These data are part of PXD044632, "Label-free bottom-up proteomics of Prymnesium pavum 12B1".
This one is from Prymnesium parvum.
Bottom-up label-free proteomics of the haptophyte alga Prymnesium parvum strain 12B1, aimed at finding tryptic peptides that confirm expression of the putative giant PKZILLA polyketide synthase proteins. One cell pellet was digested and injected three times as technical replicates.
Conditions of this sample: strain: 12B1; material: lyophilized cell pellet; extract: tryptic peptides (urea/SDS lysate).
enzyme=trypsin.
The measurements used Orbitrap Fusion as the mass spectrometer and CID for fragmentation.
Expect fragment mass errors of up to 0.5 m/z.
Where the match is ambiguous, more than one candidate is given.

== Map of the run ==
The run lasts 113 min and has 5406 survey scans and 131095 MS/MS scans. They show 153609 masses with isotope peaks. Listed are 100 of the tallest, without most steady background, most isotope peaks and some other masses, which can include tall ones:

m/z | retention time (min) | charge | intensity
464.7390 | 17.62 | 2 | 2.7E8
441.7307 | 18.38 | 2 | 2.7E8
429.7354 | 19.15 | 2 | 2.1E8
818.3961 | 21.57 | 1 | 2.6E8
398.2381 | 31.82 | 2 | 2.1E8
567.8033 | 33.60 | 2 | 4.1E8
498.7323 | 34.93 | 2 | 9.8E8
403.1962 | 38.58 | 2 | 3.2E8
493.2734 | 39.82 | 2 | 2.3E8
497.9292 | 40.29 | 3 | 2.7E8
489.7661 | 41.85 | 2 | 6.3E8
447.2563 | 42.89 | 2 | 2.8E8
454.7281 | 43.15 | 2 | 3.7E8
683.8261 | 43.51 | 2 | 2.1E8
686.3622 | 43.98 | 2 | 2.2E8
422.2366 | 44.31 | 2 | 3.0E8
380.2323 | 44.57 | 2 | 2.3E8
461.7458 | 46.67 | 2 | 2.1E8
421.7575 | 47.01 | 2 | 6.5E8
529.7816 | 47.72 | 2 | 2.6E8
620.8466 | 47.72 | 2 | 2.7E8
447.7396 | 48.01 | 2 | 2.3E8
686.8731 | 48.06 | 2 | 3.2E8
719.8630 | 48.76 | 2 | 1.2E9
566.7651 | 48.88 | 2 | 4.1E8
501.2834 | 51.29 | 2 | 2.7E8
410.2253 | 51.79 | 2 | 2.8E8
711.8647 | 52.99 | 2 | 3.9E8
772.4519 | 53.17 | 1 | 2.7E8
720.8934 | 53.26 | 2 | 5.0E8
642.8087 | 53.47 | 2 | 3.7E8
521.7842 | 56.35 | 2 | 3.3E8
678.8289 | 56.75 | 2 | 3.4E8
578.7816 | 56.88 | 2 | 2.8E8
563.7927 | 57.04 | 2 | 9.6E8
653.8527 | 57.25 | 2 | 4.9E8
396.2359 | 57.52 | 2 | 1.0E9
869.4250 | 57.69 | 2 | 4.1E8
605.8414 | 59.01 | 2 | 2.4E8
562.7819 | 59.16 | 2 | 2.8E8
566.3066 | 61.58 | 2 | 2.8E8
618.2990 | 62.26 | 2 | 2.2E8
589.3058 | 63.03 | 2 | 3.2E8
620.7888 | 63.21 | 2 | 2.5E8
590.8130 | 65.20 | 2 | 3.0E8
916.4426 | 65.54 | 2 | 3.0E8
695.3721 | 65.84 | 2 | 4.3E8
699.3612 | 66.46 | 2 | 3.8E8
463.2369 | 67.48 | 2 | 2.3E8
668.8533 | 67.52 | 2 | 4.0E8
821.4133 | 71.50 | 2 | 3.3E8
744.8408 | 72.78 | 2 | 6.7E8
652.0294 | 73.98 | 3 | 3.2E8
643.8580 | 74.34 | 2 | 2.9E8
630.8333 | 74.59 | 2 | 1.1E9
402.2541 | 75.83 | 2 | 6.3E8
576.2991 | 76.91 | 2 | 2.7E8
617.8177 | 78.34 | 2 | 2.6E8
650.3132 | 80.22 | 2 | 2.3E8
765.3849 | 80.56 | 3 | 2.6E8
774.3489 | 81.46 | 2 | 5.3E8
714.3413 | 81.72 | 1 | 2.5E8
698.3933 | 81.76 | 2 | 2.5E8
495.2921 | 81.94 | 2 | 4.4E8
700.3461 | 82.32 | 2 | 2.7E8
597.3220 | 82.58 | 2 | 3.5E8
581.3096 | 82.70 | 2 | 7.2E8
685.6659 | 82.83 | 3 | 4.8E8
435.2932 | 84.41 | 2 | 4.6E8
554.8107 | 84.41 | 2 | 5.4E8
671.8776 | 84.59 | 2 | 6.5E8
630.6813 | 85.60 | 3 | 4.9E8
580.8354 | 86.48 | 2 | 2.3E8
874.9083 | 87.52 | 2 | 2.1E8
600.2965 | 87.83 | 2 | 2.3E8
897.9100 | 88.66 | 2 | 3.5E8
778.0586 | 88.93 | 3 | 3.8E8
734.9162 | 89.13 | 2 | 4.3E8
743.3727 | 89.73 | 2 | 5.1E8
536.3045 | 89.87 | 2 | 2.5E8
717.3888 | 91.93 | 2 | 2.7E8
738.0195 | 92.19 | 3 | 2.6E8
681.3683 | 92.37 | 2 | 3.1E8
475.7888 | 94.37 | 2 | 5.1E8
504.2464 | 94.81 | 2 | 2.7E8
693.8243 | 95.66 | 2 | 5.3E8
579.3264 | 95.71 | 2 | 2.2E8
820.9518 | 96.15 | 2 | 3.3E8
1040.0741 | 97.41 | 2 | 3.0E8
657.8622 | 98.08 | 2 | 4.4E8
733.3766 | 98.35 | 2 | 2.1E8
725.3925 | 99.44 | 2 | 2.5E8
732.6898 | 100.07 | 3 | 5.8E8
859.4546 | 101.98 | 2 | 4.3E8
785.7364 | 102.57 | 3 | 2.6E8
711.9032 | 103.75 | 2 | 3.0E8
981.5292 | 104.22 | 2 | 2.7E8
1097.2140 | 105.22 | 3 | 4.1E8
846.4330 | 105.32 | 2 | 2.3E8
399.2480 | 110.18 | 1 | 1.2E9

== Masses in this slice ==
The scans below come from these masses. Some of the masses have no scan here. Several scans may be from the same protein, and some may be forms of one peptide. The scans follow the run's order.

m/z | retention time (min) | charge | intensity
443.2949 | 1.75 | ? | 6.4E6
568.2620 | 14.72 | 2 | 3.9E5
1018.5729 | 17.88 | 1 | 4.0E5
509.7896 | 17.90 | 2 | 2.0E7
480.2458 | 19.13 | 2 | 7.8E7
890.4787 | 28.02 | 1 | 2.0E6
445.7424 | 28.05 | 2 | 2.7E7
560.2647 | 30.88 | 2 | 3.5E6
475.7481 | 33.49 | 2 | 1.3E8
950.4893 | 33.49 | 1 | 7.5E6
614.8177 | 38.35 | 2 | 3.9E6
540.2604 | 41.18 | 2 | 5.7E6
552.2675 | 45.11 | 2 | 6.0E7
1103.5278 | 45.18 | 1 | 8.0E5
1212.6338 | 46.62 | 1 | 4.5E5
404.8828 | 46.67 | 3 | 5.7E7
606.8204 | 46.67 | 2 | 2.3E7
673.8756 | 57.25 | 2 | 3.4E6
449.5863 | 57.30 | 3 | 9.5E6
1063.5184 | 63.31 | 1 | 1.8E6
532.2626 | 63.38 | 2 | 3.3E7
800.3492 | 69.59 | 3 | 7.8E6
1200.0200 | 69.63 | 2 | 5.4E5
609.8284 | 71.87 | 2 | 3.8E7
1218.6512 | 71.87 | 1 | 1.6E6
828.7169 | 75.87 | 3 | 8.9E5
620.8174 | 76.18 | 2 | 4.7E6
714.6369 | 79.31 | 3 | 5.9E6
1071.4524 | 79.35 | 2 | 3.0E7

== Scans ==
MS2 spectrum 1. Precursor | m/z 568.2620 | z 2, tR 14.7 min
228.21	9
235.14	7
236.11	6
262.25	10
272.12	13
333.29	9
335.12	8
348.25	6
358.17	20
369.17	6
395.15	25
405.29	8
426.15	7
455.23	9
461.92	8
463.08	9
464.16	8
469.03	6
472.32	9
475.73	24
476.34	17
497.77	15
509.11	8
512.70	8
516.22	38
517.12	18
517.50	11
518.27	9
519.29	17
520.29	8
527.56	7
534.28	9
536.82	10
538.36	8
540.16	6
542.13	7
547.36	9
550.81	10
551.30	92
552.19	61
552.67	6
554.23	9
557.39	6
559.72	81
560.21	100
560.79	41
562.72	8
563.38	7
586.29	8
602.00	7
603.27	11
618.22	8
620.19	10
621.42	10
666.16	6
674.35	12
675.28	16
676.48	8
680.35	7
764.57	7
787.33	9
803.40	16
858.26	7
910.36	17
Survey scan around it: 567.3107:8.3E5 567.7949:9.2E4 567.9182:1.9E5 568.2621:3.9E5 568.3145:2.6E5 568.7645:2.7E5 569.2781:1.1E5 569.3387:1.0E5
Ranked matches:
  VSM[Oxidation]QGTPM[Oxidation]PR	secure
What each peak is: 272.12 y2, 516.22 y4, 674.35 y6, 519.29 b5, 620.19 b6, 603.27 b6-NH3, 560.21 prec-NH3²⁺, 520.29 b5 iso1

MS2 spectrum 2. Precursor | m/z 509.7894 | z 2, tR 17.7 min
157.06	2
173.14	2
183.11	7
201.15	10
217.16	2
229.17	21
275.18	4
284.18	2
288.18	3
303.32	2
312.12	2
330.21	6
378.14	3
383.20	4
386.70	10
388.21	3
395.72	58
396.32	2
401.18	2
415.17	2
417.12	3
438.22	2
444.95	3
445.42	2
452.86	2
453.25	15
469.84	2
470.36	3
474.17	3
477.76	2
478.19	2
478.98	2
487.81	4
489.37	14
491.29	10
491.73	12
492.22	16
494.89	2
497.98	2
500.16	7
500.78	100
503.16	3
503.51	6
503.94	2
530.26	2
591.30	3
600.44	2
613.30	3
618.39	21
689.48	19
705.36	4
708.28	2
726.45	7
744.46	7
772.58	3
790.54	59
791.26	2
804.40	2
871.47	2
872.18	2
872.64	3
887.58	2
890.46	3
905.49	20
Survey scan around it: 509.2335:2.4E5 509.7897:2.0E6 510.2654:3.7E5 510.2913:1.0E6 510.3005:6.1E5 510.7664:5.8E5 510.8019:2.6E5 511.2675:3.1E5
Ranked matches:
  IDTAETIKK	secure
What each peak is: 275.18 y2, 388.21 y3, 489.37 y4, 618.39 y5, 689.48 y6, 790.54 y7, 395.72 y7²⁺, 905.49 y8, 453.25 y8²⁺, 229.17 b2, 330.21 b3, 401.18 b4, 530.26 b5, 744.46 b7, 872.64 b8, 600.44 y5-H2O, 772.58 y7-H2O, 386.70 y7-H2O²⁺, 887.58 y8-H2O, 312.12 b3-H2O, 383.20 b4-H2O, 613.30 b6-H2O, 726.45 b7-H2O, 201.15 a2, 500.78 prec-H2O²⁺

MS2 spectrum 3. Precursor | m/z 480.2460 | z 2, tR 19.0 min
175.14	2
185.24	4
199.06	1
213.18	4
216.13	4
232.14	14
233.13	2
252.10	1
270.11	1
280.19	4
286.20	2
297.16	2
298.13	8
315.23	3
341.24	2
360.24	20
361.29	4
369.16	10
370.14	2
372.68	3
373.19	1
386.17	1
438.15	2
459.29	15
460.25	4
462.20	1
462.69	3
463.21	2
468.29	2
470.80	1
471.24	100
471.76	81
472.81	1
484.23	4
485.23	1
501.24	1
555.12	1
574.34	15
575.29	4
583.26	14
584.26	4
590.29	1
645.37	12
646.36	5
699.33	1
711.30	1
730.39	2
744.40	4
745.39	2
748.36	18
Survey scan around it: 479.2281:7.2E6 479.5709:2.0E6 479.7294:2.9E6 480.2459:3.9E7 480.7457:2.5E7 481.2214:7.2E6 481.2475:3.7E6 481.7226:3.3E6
Ranked matches:
  QSVADVQGR	secure
What each peak is: 232.14 y2, 360.24 y3, 459.29 y4, 574.34 y5, 645.37 y6, 744.40 y7, 372.68 y7²⁺, 216.13 b2, 315.23 b3, 297.16 b3-H2O, 298.13 b3-NH3, 369.16 b4-NH3, 484.23 b5-NH3, 583.26 b6-NH3, 471.24 prec-H2O²⁺, 361.29 y3 iso1, 370.14 b4-NH3 iso1, 460.25 y4 iso1, 485.23 b5-NH3 iso1, 575.29 y5 iso1, 584.26 b6-NH3 iso1, 646.36 y6 iso1, 745.39 y7 iso1

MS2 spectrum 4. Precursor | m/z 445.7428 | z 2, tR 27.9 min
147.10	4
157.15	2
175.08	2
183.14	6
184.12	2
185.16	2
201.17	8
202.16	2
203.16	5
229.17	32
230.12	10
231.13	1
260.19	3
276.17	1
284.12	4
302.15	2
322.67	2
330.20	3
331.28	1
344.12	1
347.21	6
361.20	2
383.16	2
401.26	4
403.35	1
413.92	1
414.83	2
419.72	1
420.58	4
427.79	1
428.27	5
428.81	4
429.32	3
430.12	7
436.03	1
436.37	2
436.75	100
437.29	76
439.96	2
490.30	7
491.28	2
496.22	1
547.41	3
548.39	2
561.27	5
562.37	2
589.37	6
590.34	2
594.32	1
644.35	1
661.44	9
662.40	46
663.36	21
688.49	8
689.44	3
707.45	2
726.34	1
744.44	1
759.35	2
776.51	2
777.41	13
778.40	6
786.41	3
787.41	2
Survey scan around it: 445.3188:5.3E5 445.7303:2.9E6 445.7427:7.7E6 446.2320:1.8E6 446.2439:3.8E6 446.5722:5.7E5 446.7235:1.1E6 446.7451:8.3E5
Against scan 2, the neutral mass is about 128.09 Da lighter. Shared peaks include that scan's b2, b3 and b4. Shifted by that mass: scan 2's y2 to 147.10 (y1 here), y3 to 260.19 (y2 here), y5 to 490.30 (y4 here), y6 to 561.27 (y5 here), y7 to 662.40 (y6 here).
Ranked matches:
  IDTAETIK	secure
What each peak is: 147.10 y1, 260.19 y2, 490.30 y4, 561.27 y5, 662.40 y6, 777.41 y7, 229.17 b2, 330.20 b3, 401.26 b4, 759.35 y7-H2O, 201.17 a2, 436.75 prec-H2O²⁺, 491.28 y4 iso1, 562.37 y5 iso1, 663.36 y6 iso1, 778.40 y7 iso1

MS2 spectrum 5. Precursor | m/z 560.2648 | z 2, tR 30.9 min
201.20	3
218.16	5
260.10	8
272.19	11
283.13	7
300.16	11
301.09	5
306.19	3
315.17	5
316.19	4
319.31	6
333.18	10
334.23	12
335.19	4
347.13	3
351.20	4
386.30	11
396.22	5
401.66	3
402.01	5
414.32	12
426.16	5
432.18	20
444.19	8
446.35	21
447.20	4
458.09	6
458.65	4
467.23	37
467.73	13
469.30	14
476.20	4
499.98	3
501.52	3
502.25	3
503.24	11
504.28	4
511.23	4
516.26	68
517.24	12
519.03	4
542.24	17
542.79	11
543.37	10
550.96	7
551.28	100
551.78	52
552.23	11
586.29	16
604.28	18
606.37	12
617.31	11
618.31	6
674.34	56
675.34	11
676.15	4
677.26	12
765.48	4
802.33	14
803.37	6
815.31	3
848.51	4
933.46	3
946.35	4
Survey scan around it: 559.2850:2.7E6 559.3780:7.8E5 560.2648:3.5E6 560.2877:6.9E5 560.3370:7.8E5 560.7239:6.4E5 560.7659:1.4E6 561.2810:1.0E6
Compared with scan 1, the neutral mass is about 15.99 Da lighter. Shared peaks include scan 1's y2, y4 and y6. Shifted by that mass: scan 1's b5 to 503.24, b6 to 604.28.
Ranked matches:
  VSMQGTPM[Oxidation]PR	secure
What each peak is: 272.19 y2, 516.26 y4, 617.31 y5, 674.34 y6, 802.33 y7, 933.46 y8, 467.23 y8²⁺, 446.35 b4, 503.24 b5, 604.28 b6, 848.51 b8, 300.16 b3-H2O, 586.29 b6-H2O, 551.28 prec-H2O²⁺, 447.20 b4 iso1, 504.28 b5 iso1, 517.24 y4 iso1, 675.34 y6 iso1, 803.37 y7 iso1

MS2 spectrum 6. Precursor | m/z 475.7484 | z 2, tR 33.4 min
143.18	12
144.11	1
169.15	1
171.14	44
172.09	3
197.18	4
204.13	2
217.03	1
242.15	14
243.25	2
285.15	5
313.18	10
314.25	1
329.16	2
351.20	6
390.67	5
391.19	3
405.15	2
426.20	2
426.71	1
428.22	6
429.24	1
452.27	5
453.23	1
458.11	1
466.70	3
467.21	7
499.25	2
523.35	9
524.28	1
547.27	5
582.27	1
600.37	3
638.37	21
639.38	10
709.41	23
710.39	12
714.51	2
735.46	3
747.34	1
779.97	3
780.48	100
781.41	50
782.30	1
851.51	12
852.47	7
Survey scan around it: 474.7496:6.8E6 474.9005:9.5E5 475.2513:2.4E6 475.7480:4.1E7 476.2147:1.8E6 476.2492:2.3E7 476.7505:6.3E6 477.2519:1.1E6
Ranked matches:
  VAAADATFGK	secure
What each peak is: 204.13 y2, 351.20 y3, 452.27 y4, 523.35 y5, 638.37 y6, 709.41 y7, 780.48 y8, 390.67 y8²⁺, 851.51 y9, 171.14 b2, 242.15 b3, 313.18 b4, 428.22 b5, 499.25 b6, 600.37 b7, 143.18 a2, 285.15 a4, 466.70 prec-H2O²⁺, 429.24 b5 iso1, 453.23 y4 iso1, 524.28 y5 iso1, 639.38 y6 iso1, 710.39 y7 iso1, 781.41 y8 iso1, 852.47 y9 iso1

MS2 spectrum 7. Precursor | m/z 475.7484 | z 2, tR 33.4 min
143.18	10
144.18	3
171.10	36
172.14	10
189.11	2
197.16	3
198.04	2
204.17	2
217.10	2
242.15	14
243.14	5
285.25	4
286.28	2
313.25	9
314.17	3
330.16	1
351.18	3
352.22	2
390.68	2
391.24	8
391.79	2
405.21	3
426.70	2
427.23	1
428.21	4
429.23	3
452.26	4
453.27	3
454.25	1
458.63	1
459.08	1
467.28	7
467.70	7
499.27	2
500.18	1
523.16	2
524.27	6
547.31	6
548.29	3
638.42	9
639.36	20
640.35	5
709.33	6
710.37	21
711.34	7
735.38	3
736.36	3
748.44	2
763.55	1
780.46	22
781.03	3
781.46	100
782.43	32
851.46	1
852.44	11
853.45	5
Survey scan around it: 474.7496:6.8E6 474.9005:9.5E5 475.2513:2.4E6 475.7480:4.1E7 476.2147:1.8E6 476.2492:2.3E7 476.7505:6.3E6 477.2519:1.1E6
The same precursor as scan 6 and at about the same time. Recurring here: scan 6's b5, b6, y2, y3, y4, y6, y7 and y8.
Ranked matches:
  VAAADATFGK	secure
What each peak is: 204.17 y2, 351.18 y3, 452.26 y4, 638.42 y6, 709.33 y7, 780.46 y8, 171.10 b2, 242.15 b3, 313.25 b4, 428.21 b5, 499.27 b6, 143.18 a2, 285.25 a4

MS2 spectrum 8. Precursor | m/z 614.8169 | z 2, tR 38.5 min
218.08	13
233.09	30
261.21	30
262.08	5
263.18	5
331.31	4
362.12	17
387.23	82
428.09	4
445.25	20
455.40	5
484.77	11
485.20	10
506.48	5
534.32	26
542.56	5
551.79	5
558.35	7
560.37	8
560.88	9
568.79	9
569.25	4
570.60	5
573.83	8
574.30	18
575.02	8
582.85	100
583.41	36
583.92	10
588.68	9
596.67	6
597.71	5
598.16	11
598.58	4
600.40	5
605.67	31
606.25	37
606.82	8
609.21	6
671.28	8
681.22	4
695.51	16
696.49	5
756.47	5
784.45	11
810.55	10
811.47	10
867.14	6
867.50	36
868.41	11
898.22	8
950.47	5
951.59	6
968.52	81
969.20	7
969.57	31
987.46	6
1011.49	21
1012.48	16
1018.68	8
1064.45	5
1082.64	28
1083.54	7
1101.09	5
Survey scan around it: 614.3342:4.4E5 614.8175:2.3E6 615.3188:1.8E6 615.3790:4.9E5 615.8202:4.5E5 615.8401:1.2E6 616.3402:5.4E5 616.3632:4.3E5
Ranked matches:
  M[Oxidation]ITGDHLNIAK	secure
What each peak is: 218.08 y2, 331.31 y3, 445.25 y4, 558.35 y5, 695.51 y6, 810.55 y7, 867.50 y8, 968.52 y9, 484.77 y9²⁺, 261.21 b2, 362.12 b3, 534.32 b5, 671.28 b6, 784.45 b7, 898.22 b8, 1011.49 b9, 1082.64 b10, 950.47 y9-H2O, 951.59 y9-NH3, 233.09 a2, 756.47 a7, 606.25 prec-H2O²⁺, 696.49 y6 iso1, 868.41 y8 iso1, 1012.48 b9 iso1, 1083.54 b10 iso1

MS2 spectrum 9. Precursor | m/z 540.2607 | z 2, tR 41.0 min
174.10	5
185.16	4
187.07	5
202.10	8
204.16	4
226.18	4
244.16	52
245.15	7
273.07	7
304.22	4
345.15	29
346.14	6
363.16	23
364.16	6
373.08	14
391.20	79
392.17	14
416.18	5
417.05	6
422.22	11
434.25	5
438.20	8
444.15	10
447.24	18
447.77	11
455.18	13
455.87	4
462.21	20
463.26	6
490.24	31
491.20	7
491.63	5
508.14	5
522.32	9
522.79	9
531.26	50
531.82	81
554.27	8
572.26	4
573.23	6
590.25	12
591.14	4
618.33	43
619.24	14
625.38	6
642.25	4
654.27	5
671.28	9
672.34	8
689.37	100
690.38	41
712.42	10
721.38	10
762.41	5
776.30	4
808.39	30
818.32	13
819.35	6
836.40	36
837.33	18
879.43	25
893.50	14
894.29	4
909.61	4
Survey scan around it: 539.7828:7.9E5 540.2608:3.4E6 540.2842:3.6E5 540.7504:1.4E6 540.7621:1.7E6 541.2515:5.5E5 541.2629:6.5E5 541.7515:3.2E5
Ranked matches:
  ADGFAQVM[Oxidation]PK	secure
What each peak is: 244.16 y2, 490.24 y4, 618.33 y5, 689.37 y6, 345.15 y6²⁺, 836.40 y7, 893.50 y8, 447.24 y8²⁺, 187.07 b2, 462.21 b5, 590.25 b6, 373.08 b4-H2O, 444.15 b5-H2O, 572.26 b6-H2O, 573.23 b6-NH3, 671.28 b7-H2O, 818.32 b8-H2O, 363.16 a4, 434.25 a5, 391.20 y3 or b4, 531.26 prec-H2O²⁺, 463.26 b5 iso1, 491.20 y4 iso1, 591.14 b6 iso1, 619.24 y5 iso1, 690.38 y6 iso1, 837.33 y7 iso1

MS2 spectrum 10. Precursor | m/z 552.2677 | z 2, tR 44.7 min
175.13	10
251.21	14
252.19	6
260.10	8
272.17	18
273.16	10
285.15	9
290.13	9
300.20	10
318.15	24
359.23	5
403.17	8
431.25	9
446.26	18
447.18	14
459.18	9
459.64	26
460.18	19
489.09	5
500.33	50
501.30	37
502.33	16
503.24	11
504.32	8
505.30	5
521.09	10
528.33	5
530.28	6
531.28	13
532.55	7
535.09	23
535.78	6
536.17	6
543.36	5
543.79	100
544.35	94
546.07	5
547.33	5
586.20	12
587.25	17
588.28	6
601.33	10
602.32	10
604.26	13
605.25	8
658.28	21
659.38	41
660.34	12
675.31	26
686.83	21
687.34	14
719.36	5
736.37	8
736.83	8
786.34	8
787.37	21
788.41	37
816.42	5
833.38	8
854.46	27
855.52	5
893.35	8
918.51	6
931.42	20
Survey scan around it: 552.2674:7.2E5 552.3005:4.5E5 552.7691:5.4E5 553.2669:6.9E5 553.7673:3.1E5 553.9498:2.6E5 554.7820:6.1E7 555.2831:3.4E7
Compared with scan 5, the neutral mass is about 15.99 Da lighter. Shared peaks include scan 5's b4, b6 and y2. Shifted by that mass, divided by the ion's charge: that scan's y4 to 500.33, y5 to 601.33, y6 to 658.28, y7 to 786.34, y8²⁺ to 459.18.
Ranked matches:
  VSMQGTPMPR	secure
What each peak is: 175.13 y1, 272.17 y2, 403.17 y3, 500.33 y4, 601.33 y5, 658.28 y6, 786.34 y7, 459.18 y8²⁺, 318.15 b3, 446.26 b4, 604.26 b6, 300.20 b3-H2O, 586.20 b6-H2O, 587.25 b6-NH3, 290.13 a3, 543.36 prec-H2O²⁺, 588.28 b6-NH3 iso1

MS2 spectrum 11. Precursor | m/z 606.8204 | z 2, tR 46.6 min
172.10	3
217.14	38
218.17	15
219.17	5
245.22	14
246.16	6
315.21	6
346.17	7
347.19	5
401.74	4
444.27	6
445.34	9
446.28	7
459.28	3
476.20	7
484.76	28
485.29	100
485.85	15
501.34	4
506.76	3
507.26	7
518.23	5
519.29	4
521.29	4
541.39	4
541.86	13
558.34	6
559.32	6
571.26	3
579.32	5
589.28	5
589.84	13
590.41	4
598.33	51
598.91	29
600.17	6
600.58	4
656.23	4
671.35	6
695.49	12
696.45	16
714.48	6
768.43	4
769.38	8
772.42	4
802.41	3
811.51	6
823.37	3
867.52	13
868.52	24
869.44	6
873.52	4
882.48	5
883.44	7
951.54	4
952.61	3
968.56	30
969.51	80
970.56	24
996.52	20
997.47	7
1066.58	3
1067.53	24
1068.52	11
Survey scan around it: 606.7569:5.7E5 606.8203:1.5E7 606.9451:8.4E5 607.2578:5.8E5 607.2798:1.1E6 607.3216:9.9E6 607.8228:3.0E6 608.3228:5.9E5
Against scan 8, the neutral mass is about 15.99 Da lighter. Recurring here: scan 8's y2, y4, y5, y6, y8, y9 and y9²⁺. Moved by the same mass: scan 8's b2 to 245.22, b3 to 346.17, b5 to 518.23, b7 to 768.43, b8 to 882.48.
Ranked matches:
  MITGDHLNIAK	secure
What each peak is: 218.17 y2, 445.34 y4, 558.34 y5, 695.49 y6, 867.52 y8, 968.56 y9, 484.76 y9²⁺, 245.22 b2, 346.17 b3, 518.23 b5, 768.43 b7, 882.48 b8, 1066.58 b10, 951.54 y9-NH3, 217.14 a2, 952.61 y9-NH3 iso1

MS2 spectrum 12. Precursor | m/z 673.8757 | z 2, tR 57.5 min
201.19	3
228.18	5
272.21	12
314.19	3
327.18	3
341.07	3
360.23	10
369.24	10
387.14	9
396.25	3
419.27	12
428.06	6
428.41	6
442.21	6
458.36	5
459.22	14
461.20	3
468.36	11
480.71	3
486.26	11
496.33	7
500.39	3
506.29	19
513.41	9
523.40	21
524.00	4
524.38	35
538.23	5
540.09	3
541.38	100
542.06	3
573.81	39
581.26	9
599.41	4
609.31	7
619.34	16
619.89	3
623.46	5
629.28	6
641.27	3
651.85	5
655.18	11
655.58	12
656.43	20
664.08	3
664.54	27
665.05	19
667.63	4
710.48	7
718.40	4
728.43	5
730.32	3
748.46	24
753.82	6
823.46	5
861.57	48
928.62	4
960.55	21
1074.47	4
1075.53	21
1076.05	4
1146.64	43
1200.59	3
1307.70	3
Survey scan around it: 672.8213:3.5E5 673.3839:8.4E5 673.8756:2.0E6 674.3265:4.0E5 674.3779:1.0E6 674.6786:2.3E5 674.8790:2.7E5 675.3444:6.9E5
Ranked matches:
  TVADVIEISSGKK	secure
What each peak is: 419.27 y4, 506.29 y5, 619.34 y6, 748.46 y7, 861.57 y8, 960.55 y9, 480.71 y9²⁺, 1075.53 y10, 538.23 y10²⁺, 1146.64 y11, 573.81 y11²⁺, 623.46 y12²⁺, 201.19 b2, 272.21 b3, 387.14 b4, 486.26 b5, 599.41 b6, 728.43 b7, 928.62 b9, 1200.59 b12, 314.19 y3-H2O, 730.32 y7-H2O, 369.24 b4-H2O, 468.36 b5-H2O, 581.26 b6-H2O, 710.48 b7-H2O, 823.46 b8-H2O, 458.36 a5, 665.05 prec-H2O²⁺

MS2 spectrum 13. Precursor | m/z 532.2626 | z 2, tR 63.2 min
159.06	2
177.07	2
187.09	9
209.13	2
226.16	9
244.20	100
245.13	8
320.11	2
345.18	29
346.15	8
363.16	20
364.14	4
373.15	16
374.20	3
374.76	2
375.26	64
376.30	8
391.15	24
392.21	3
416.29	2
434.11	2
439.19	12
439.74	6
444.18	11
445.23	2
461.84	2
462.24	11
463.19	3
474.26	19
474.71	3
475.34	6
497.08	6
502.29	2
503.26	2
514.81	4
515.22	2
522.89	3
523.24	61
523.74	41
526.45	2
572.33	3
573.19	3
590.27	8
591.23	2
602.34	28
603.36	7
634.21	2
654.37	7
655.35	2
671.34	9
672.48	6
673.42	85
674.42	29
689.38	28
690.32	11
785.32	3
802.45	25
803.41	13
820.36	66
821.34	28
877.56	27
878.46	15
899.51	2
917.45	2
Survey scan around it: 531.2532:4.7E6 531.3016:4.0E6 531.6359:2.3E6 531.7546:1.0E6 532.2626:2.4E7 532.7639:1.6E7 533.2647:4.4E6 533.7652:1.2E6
Against scan 9, the neutral mass is about 16.00 Da lighter. Shared peaks include that scan's b2, b5, b6 and y2. Moved by the same mass, divided by the ion's charge: that scan's y4 to 474.26, y5 to 602.34, y6 to 673.42, y8 to 877.56, y8²⁺ to 439.19.
Ranked matches:
  ADGFAQVMPK	secure
What each peak is: 244.20 y2, 375.26 y3, 474.26 y4, 602.34 y5, 673.42 y6, 877.56 y8, 439.19 y8²⁺, 187.09 b2, 391.15 b4, 462.24 b5, 590.27 b6, 689.38 b7, 917.45 b9, 373.15 b4-H2O, 444.18 b5-H2O, 572.33 b6-H2O, 671.34 b7-H2O, 899.51 b9-H2O, 159.06 a2, 363.16 a4, 226.16 b3-H2O or y2-H2O, 802.45 b8-H2O or y7-H2O, 820.36 b8 or y7, 523.24 prec-H2O²⁺, 376.30 y3 iso1, 392.21 b4 iso1, 445.23 b5-H2O iso1, 463.19 b5 iso1, 591.23 b6 iso1, 603.36 y5 iso1, 674.42 y6 iso1, 690.32 b7 iso1, 878.46 y8 iso1

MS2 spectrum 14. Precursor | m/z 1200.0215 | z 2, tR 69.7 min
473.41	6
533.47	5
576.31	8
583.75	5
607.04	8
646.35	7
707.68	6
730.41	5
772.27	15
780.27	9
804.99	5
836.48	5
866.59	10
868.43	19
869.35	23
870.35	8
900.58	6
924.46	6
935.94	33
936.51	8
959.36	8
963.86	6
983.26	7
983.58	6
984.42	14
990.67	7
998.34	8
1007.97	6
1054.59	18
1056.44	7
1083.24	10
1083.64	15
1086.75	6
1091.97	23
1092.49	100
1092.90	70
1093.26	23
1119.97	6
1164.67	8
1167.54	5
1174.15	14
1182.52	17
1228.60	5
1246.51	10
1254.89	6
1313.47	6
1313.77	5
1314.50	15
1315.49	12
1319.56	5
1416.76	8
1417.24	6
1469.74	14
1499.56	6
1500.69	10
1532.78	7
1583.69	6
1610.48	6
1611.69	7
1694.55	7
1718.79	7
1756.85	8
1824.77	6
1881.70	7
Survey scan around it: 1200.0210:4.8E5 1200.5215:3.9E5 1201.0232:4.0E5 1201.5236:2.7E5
Ranked matches:
  TDPTDGGQQWC[Carbamidomethyl]VADYEATKEK	secure
What each peak is: 576.31 y5, 868.43 y7, 983.58 y8, 1054.59 y9, 1313.47 y11, 1499.56 y12, 1091.97 y19²⁺, 772.27 b8, 900.58 b9, 1246.51 b11, 1416.76 b13, 1694.55 b15, 869.35 y14-H2O²⁺, 1083.24 y19-H2O²⁺, 1228.60 b11-H2O

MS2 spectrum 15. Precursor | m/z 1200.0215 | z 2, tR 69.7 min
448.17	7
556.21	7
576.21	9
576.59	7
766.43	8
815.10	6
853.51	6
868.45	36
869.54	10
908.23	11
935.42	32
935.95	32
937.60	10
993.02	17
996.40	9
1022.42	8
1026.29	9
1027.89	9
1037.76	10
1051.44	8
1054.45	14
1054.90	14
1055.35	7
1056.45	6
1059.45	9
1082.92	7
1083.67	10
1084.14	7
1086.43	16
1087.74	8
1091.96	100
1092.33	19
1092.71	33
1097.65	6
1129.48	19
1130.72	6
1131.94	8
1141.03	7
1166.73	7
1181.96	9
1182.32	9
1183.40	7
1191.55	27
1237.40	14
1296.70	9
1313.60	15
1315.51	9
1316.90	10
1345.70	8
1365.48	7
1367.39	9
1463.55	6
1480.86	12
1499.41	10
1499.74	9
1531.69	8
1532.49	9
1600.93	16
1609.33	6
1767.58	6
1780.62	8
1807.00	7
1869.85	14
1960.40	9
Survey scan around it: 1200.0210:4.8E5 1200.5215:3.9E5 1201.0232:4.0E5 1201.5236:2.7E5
The same precursor as scan 14 and at about the same time. The peaks in common include that scan's y5, y7, y9, y11, y12 and y19²⁺.
Ranked matches:
  TDPTDGGQQWC[Carbamidomethyl]VADYEATKEK	probable
What each peak is: 576.21 y5, 868.45 y7, 1054.45 y9, 1313.60 y11, 1499.74 y12, 1869.85 y16, 935.42 y16²⁺, 993.02 y17²⁺, 1091.96 y19²⁺, 1086.43 b10, 1345.70 b12, 1531.69 b14, 1082.92 y19-H2O²⁺, 869.54 y7 iso1, 1532.49 b14 iso1

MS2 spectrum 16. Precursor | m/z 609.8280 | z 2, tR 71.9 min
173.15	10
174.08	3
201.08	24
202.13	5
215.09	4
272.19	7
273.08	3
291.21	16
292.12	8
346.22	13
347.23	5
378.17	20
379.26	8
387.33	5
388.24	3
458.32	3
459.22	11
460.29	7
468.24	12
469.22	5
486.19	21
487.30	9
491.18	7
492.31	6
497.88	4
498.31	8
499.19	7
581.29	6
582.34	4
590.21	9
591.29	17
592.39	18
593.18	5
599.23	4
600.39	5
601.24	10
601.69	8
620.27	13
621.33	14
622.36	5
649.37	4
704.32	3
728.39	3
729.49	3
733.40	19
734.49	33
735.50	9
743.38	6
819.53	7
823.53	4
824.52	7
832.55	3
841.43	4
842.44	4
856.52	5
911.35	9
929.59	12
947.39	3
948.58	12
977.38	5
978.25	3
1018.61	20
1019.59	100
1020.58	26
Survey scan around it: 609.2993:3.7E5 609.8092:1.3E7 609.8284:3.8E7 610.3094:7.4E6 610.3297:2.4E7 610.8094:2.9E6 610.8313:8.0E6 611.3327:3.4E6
Relative to scan 12, this peptide measures about 128.10 Da lighter. Shared peaks include scan 12's b2, b3, b5, b6 and b7. Shifted by that mass: that scan's y4 to 291.21 (y3 here), y5 to 378.17 (y4 here), y6 to 491.18 (y5 here), y7 to 620.27 (y6 here), y8 to 733.40 (y7 here).
Ranked matches:
  TVADVIEISSGK	secure
What each peak is: 291.21 y3, 378.17 y4, 491.18 y5, 620.27 y6, 733.40 y7, 832.55 y8, 947.39 y9, 1018.61 y10, 201.08 b2, 272.19 b3, 486.19 b5, 599.23 b6, 728.39 b7, 841.43 b8, 468.24 b5-H2O, 581.29 b6-H2O, 823.53 b8-H2O, 173.15 a2, 458.32 a5, 487.30 b5 iso1

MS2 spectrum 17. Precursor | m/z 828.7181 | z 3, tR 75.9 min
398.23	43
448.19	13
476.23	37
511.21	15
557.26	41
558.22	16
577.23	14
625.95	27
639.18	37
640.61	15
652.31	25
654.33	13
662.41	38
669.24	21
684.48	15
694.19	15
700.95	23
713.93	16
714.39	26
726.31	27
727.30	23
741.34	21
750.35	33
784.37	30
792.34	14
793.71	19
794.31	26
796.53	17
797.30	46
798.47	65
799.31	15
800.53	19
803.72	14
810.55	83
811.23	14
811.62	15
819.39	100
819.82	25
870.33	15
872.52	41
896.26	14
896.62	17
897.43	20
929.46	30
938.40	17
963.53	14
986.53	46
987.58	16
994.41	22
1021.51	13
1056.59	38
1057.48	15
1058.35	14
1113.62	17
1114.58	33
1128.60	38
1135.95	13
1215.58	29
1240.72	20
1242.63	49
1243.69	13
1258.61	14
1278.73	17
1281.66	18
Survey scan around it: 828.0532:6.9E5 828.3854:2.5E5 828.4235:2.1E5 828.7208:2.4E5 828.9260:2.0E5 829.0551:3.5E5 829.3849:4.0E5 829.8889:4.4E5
Ranked matches:
  VLKTDPTDGGQQWC[Carbamidomethyl]VADYEATK isolated at M+2	uncertain
  VLKTDPTDGGQ[Deamidated]QWC[Carbamidomethyl]VADYEATK isolated at M+1	outside chance
  VLKTDPTDGGQQ[Deamidated]WC[Carbamidomethyl]VADYEATK isolated at M+1	outside chance
What each peak is, taking the likeliest candidate: 448.19 y4, 726.31 y6, 797.30 y7, 896.26 y8, 1056.59 y9, 1242.63 y10, 963.53 y17²⁺, 1135.95 y20²⁺, 654.33 b6, 1240.72 b12, 713.93 b13²⁺, 794.31 b14²⁺, 557.26 b5 or b11²⁺, 1057.48 y9 iso1, 1243.69 y10 iso1

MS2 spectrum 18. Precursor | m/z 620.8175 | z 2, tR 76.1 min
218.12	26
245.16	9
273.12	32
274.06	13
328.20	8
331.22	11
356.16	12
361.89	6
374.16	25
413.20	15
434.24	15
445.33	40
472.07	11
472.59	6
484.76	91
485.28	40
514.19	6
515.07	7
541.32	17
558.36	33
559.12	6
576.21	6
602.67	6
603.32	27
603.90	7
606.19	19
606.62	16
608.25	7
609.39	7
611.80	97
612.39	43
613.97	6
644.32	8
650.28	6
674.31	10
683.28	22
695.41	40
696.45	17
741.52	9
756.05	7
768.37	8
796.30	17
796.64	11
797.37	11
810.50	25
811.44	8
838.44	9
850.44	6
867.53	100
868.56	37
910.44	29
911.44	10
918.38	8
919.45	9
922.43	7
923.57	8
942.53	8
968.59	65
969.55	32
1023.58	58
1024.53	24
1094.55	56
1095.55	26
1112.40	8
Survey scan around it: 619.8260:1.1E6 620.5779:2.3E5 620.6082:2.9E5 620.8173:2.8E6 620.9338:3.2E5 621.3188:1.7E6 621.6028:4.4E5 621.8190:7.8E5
Against scan 11, the neutral mass is about 27.99 Da heavier. The peaks in common include that scan's y2, y4, y5, y6, y8, y9 and y9²⁺. Moved by the same mass: that scan's b2 to 273.12, b3 to 374.16, b7 to 796.30, b8 to 910.44, b10 to 1094.55.
Ranked matches:
  [Formyl]-MITGDHLNIAK	probable
What each peak is: 218.12 y2, 331.22 y3, 445.33 y4, 558.36 y5, 695.41 y6, 810.50 y7, 867.53 y8, 434.24 y8²⁺, 968.59 y9, 484.76 y9²⁺, 273.12 b2, 374.16 b3, 683.28 b6, 796.30 b7, 910.44 b8, 1023.58 b9, 1094.55 b10, 850.44 y8-NH3, 356.16 b3-H2O, 413.20 b4-H2O, 245.16 a2, 768.37 a7, 541.32 y5-NH3 or y10²⁺, 611.80 prec-H2O²⁺, 696.45 y6 iso1, 811.44 y7 iso1, 868.56 y8 iso1, 911.44 b8 iso1, 969.55 y9 iso1, 1024.53 b9 iso1, 1095.55 b10 iso1

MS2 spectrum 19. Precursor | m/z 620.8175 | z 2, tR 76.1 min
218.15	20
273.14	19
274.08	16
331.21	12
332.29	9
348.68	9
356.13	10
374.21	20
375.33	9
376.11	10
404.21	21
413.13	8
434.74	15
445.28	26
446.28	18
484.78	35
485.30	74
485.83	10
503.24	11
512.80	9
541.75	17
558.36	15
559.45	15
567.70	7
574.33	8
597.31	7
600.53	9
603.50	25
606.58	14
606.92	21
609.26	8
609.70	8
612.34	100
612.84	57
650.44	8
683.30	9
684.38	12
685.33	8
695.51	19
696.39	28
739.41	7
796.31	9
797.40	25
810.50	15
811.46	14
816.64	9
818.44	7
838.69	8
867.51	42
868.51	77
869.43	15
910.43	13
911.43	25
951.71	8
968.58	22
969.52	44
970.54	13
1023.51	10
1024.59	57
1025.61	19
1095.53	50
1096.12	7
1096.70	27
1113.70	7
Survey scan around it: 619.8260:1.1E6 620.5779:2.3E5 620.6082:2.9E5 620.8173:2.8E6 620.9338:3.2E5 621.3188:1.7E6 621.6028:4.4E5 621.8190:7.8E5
The same precursor as scan 18 and at about the same time. The peaks in common include that scan's y3, y4, y5, y6, y7, y8, y9 and y9²⁺.
Ranked matches:
  [Formyl]-MITGDHLNIAK	favoured
What each peak is: 218.15 y2, 331.21 y3, 445.28 y4, 558.36 y5, 695.51 y6, 810.50 y7, 867.51 y8, 968.58 y9, 484.78 y9²⁺, 273.14 b2, 374.21 b3, 683.30 b6, 796.31 b7, 910.43 b8, 1023.51 b9, 356.13 b3-H2O, 413.13 b4-H2O

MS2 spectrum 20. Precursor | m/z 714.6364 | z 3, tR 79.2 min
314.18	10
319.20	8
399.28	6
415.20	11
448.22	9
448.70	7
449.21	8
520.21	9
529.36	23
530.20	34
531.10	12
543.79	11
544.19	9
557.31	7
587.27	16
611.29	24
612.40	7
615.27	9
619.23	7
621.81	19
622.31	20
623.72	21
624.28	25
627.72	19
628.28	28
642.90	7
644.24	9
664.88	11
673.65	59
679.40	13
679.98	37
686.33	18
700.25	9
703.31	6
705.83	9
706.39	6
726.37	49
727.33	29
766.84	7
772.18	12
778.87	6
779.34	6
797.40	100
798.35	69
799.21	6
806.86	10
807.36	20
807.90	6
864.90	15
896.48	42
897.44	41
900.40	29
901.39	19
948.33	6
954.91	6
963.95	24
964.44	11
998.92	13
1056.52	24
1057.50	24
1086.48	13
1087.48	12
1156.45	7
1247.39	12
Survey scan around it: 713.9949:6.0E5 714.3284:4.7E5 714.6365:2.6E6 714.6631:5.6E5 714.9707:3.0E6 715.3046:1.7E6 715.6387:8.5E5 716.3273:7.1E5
Compared with scan 14, the neutral mass is about 257.14 Da lighter. Recurring here: scan 14's b9. Moved by the same mass: that scan's y5 to 319.20 (y3 here), y7 to 611.29 (y5 here), y8 to 726.37 (y6 here), y9 to 797.40 (y7 here), y11 to 1056.52 (y9 here).
Ranked matches:
  TDPTDGGQQWC[Carbamidomethyl]VADYEATK	secure
What each peak is: 319.20 y3, 448.22 y4, 611.29 y5, 726.37 y6, 797.40 y7, 399.28 y7²⁺, 896.48 y8, 448.70 y8²⁺, 1056.52 y9, 621.81 y10²⁺, 806.86 y14²⁺, 314.18 b3, 415.20 b4, 530.20 b5, 587.27 b6, 644.24 b7, 900.40 b9, 1086.48 b10, 543.79 b10²⁺, 623.72 b11²⁺, 673.65 b12²⁺, 779.34 y7-H2O, 531.10 b5 iso1, 612.40 y5 iso1, 727.33 y6 iso1, 901.39 b9 iso1

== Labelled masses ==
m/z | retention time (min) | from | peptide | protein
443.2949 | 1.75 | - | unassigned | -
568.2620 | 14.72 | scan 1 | VSM[Oxidation]QGTPM[Oxidation]PR | Plasma membrane ATPase (A0AB34IDV0)
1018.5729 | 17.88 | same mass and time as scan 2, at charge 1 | IDTAETIKK | Plasma membrane ATPase (A0AB34IDV0)
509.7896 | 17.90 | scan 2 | IDTAETIKK | Plasma membrane ATPase (A0AB34IDV0)
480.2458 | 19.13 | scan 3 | QSVADVQGR | Plasma membrane ATPase (A0AB34IDV0)
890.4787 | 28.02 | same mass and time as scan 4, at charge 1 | IDTAETIK | Plasma membrane ATPase (A0AB34IDV0)
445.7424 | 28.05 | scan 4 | IDTAETIK | Plasma membrane ATPase (A0AB34IDV0)
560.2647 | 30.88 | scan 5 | VSMQGTPM[Oxidation]PR | Plasma membrane ATPase (A0AB34IDV0)
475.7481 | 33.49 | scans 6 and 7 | VAAADATFGK | Plasma membrane ATPase (A0AB34IDV0)
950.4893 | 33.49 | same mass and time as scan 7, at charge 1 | VAAADATFGK | Plasma membrane ATPase (A0AB34IDV0)
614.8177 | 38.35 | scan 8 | M[Oxidation]ITGDHLNIAK | Plasma membrane ATPase (A0AB34IDV0)
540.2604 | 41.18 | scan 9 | ADGFAQVM[Oxidation]PK | Plasma membrane ATPase (A0AB34IDV0)
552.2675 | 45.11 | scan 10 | VSMQGTPMPR | Plasma membrane ATPase (A0AB34IDV0)
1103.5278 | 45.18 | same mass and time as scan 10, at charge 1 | VSMQGTPMPR | Plasma membrane ATPase (A0AB34IDV0)
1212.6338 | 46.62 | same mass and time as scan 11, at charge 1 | MITGDHLNIAK | Plasma membrane ATPase (A0AB34IDV0)
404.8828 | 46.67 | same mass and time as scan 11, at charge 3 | MITGDHLNIAK | Plasma membrane ATPase (A0AB34IDV0)
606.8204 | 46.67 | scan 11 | MITGDHLNIAK | Plasma membrane ATPase (A0AB34IDV0)
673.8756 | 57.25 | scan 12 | TVADVIEISSGKK | Plasma membrane ATPase (A0AB34IDV0)
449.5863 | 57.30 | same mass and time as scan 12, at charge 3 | TVADVIEISSGKK | Plasma membrane ATPase (A0AB34IDV0)
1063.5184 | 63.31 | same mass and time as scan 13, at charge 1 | ADGFAQVMPK | Plasma membrane ATPase (A0AB34IDV0)
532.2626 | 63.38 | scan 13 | ADGFAQVMPK | Plasma membrane ATPase (A0AB34IDV0)
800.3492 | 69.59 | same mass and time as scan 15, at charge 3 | TDPTDGGQQWC[Carbamidomethyl]VADYEATKEK | Plasma membrane ATPase (A0AB34IDV0)
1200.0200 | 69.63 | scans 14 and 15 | TDPTDGGQQWC[Carbamidomethyl]VADYEATKEK | Plasma membrane ATPase (A0AB34IDV0)
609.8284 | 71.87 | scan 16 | TVADVIEISSGK | Plasma membrane ATPase (A0AB34IDV0)
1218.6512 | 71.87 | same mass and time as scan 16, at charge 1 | TVADVIEISSGK | Plasma membrane ATPase (A0AB34IDV0)
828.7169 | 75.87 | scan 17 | VLKTDPTDGGQQWC[Carbamidomethyl]VADYEATK isolated at M+2 (uncertain) | Plasma membrane ATPase (A0AB34IDV0)
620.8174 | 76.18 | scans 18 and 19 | [Formyl]-MITGDHLNIAK | Plasma membrane ATPase (A0AB34IDV0)
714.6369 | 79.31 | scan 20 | TDPTDGGQQWC[Carbamidomethyl]VADYEATK | Plasma membrane ATPase (A0AB34IDV0)
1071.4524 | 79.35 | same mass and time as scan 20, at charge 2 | TDPTDGGQQWC[Carbamidomethyl]VADYEATK | Plasma membrane ATPase (A0AB34IDV0)

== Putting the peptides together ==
- Scans 1, 2, 3, 4, 5, 6, 7, 8, 9, 10, 11, 12, 13, 14, 15, 16, 17, 18 and 20: 12 peptides of Plasma membrane ATPase (AB1Y20_014485, A0AB34IDV0). These scans cover residues 408-420, 431-464, 495-503, 513-523, 555-564, 838-846 and 876-885 of its 885 residues. Scan 19 may belong here too.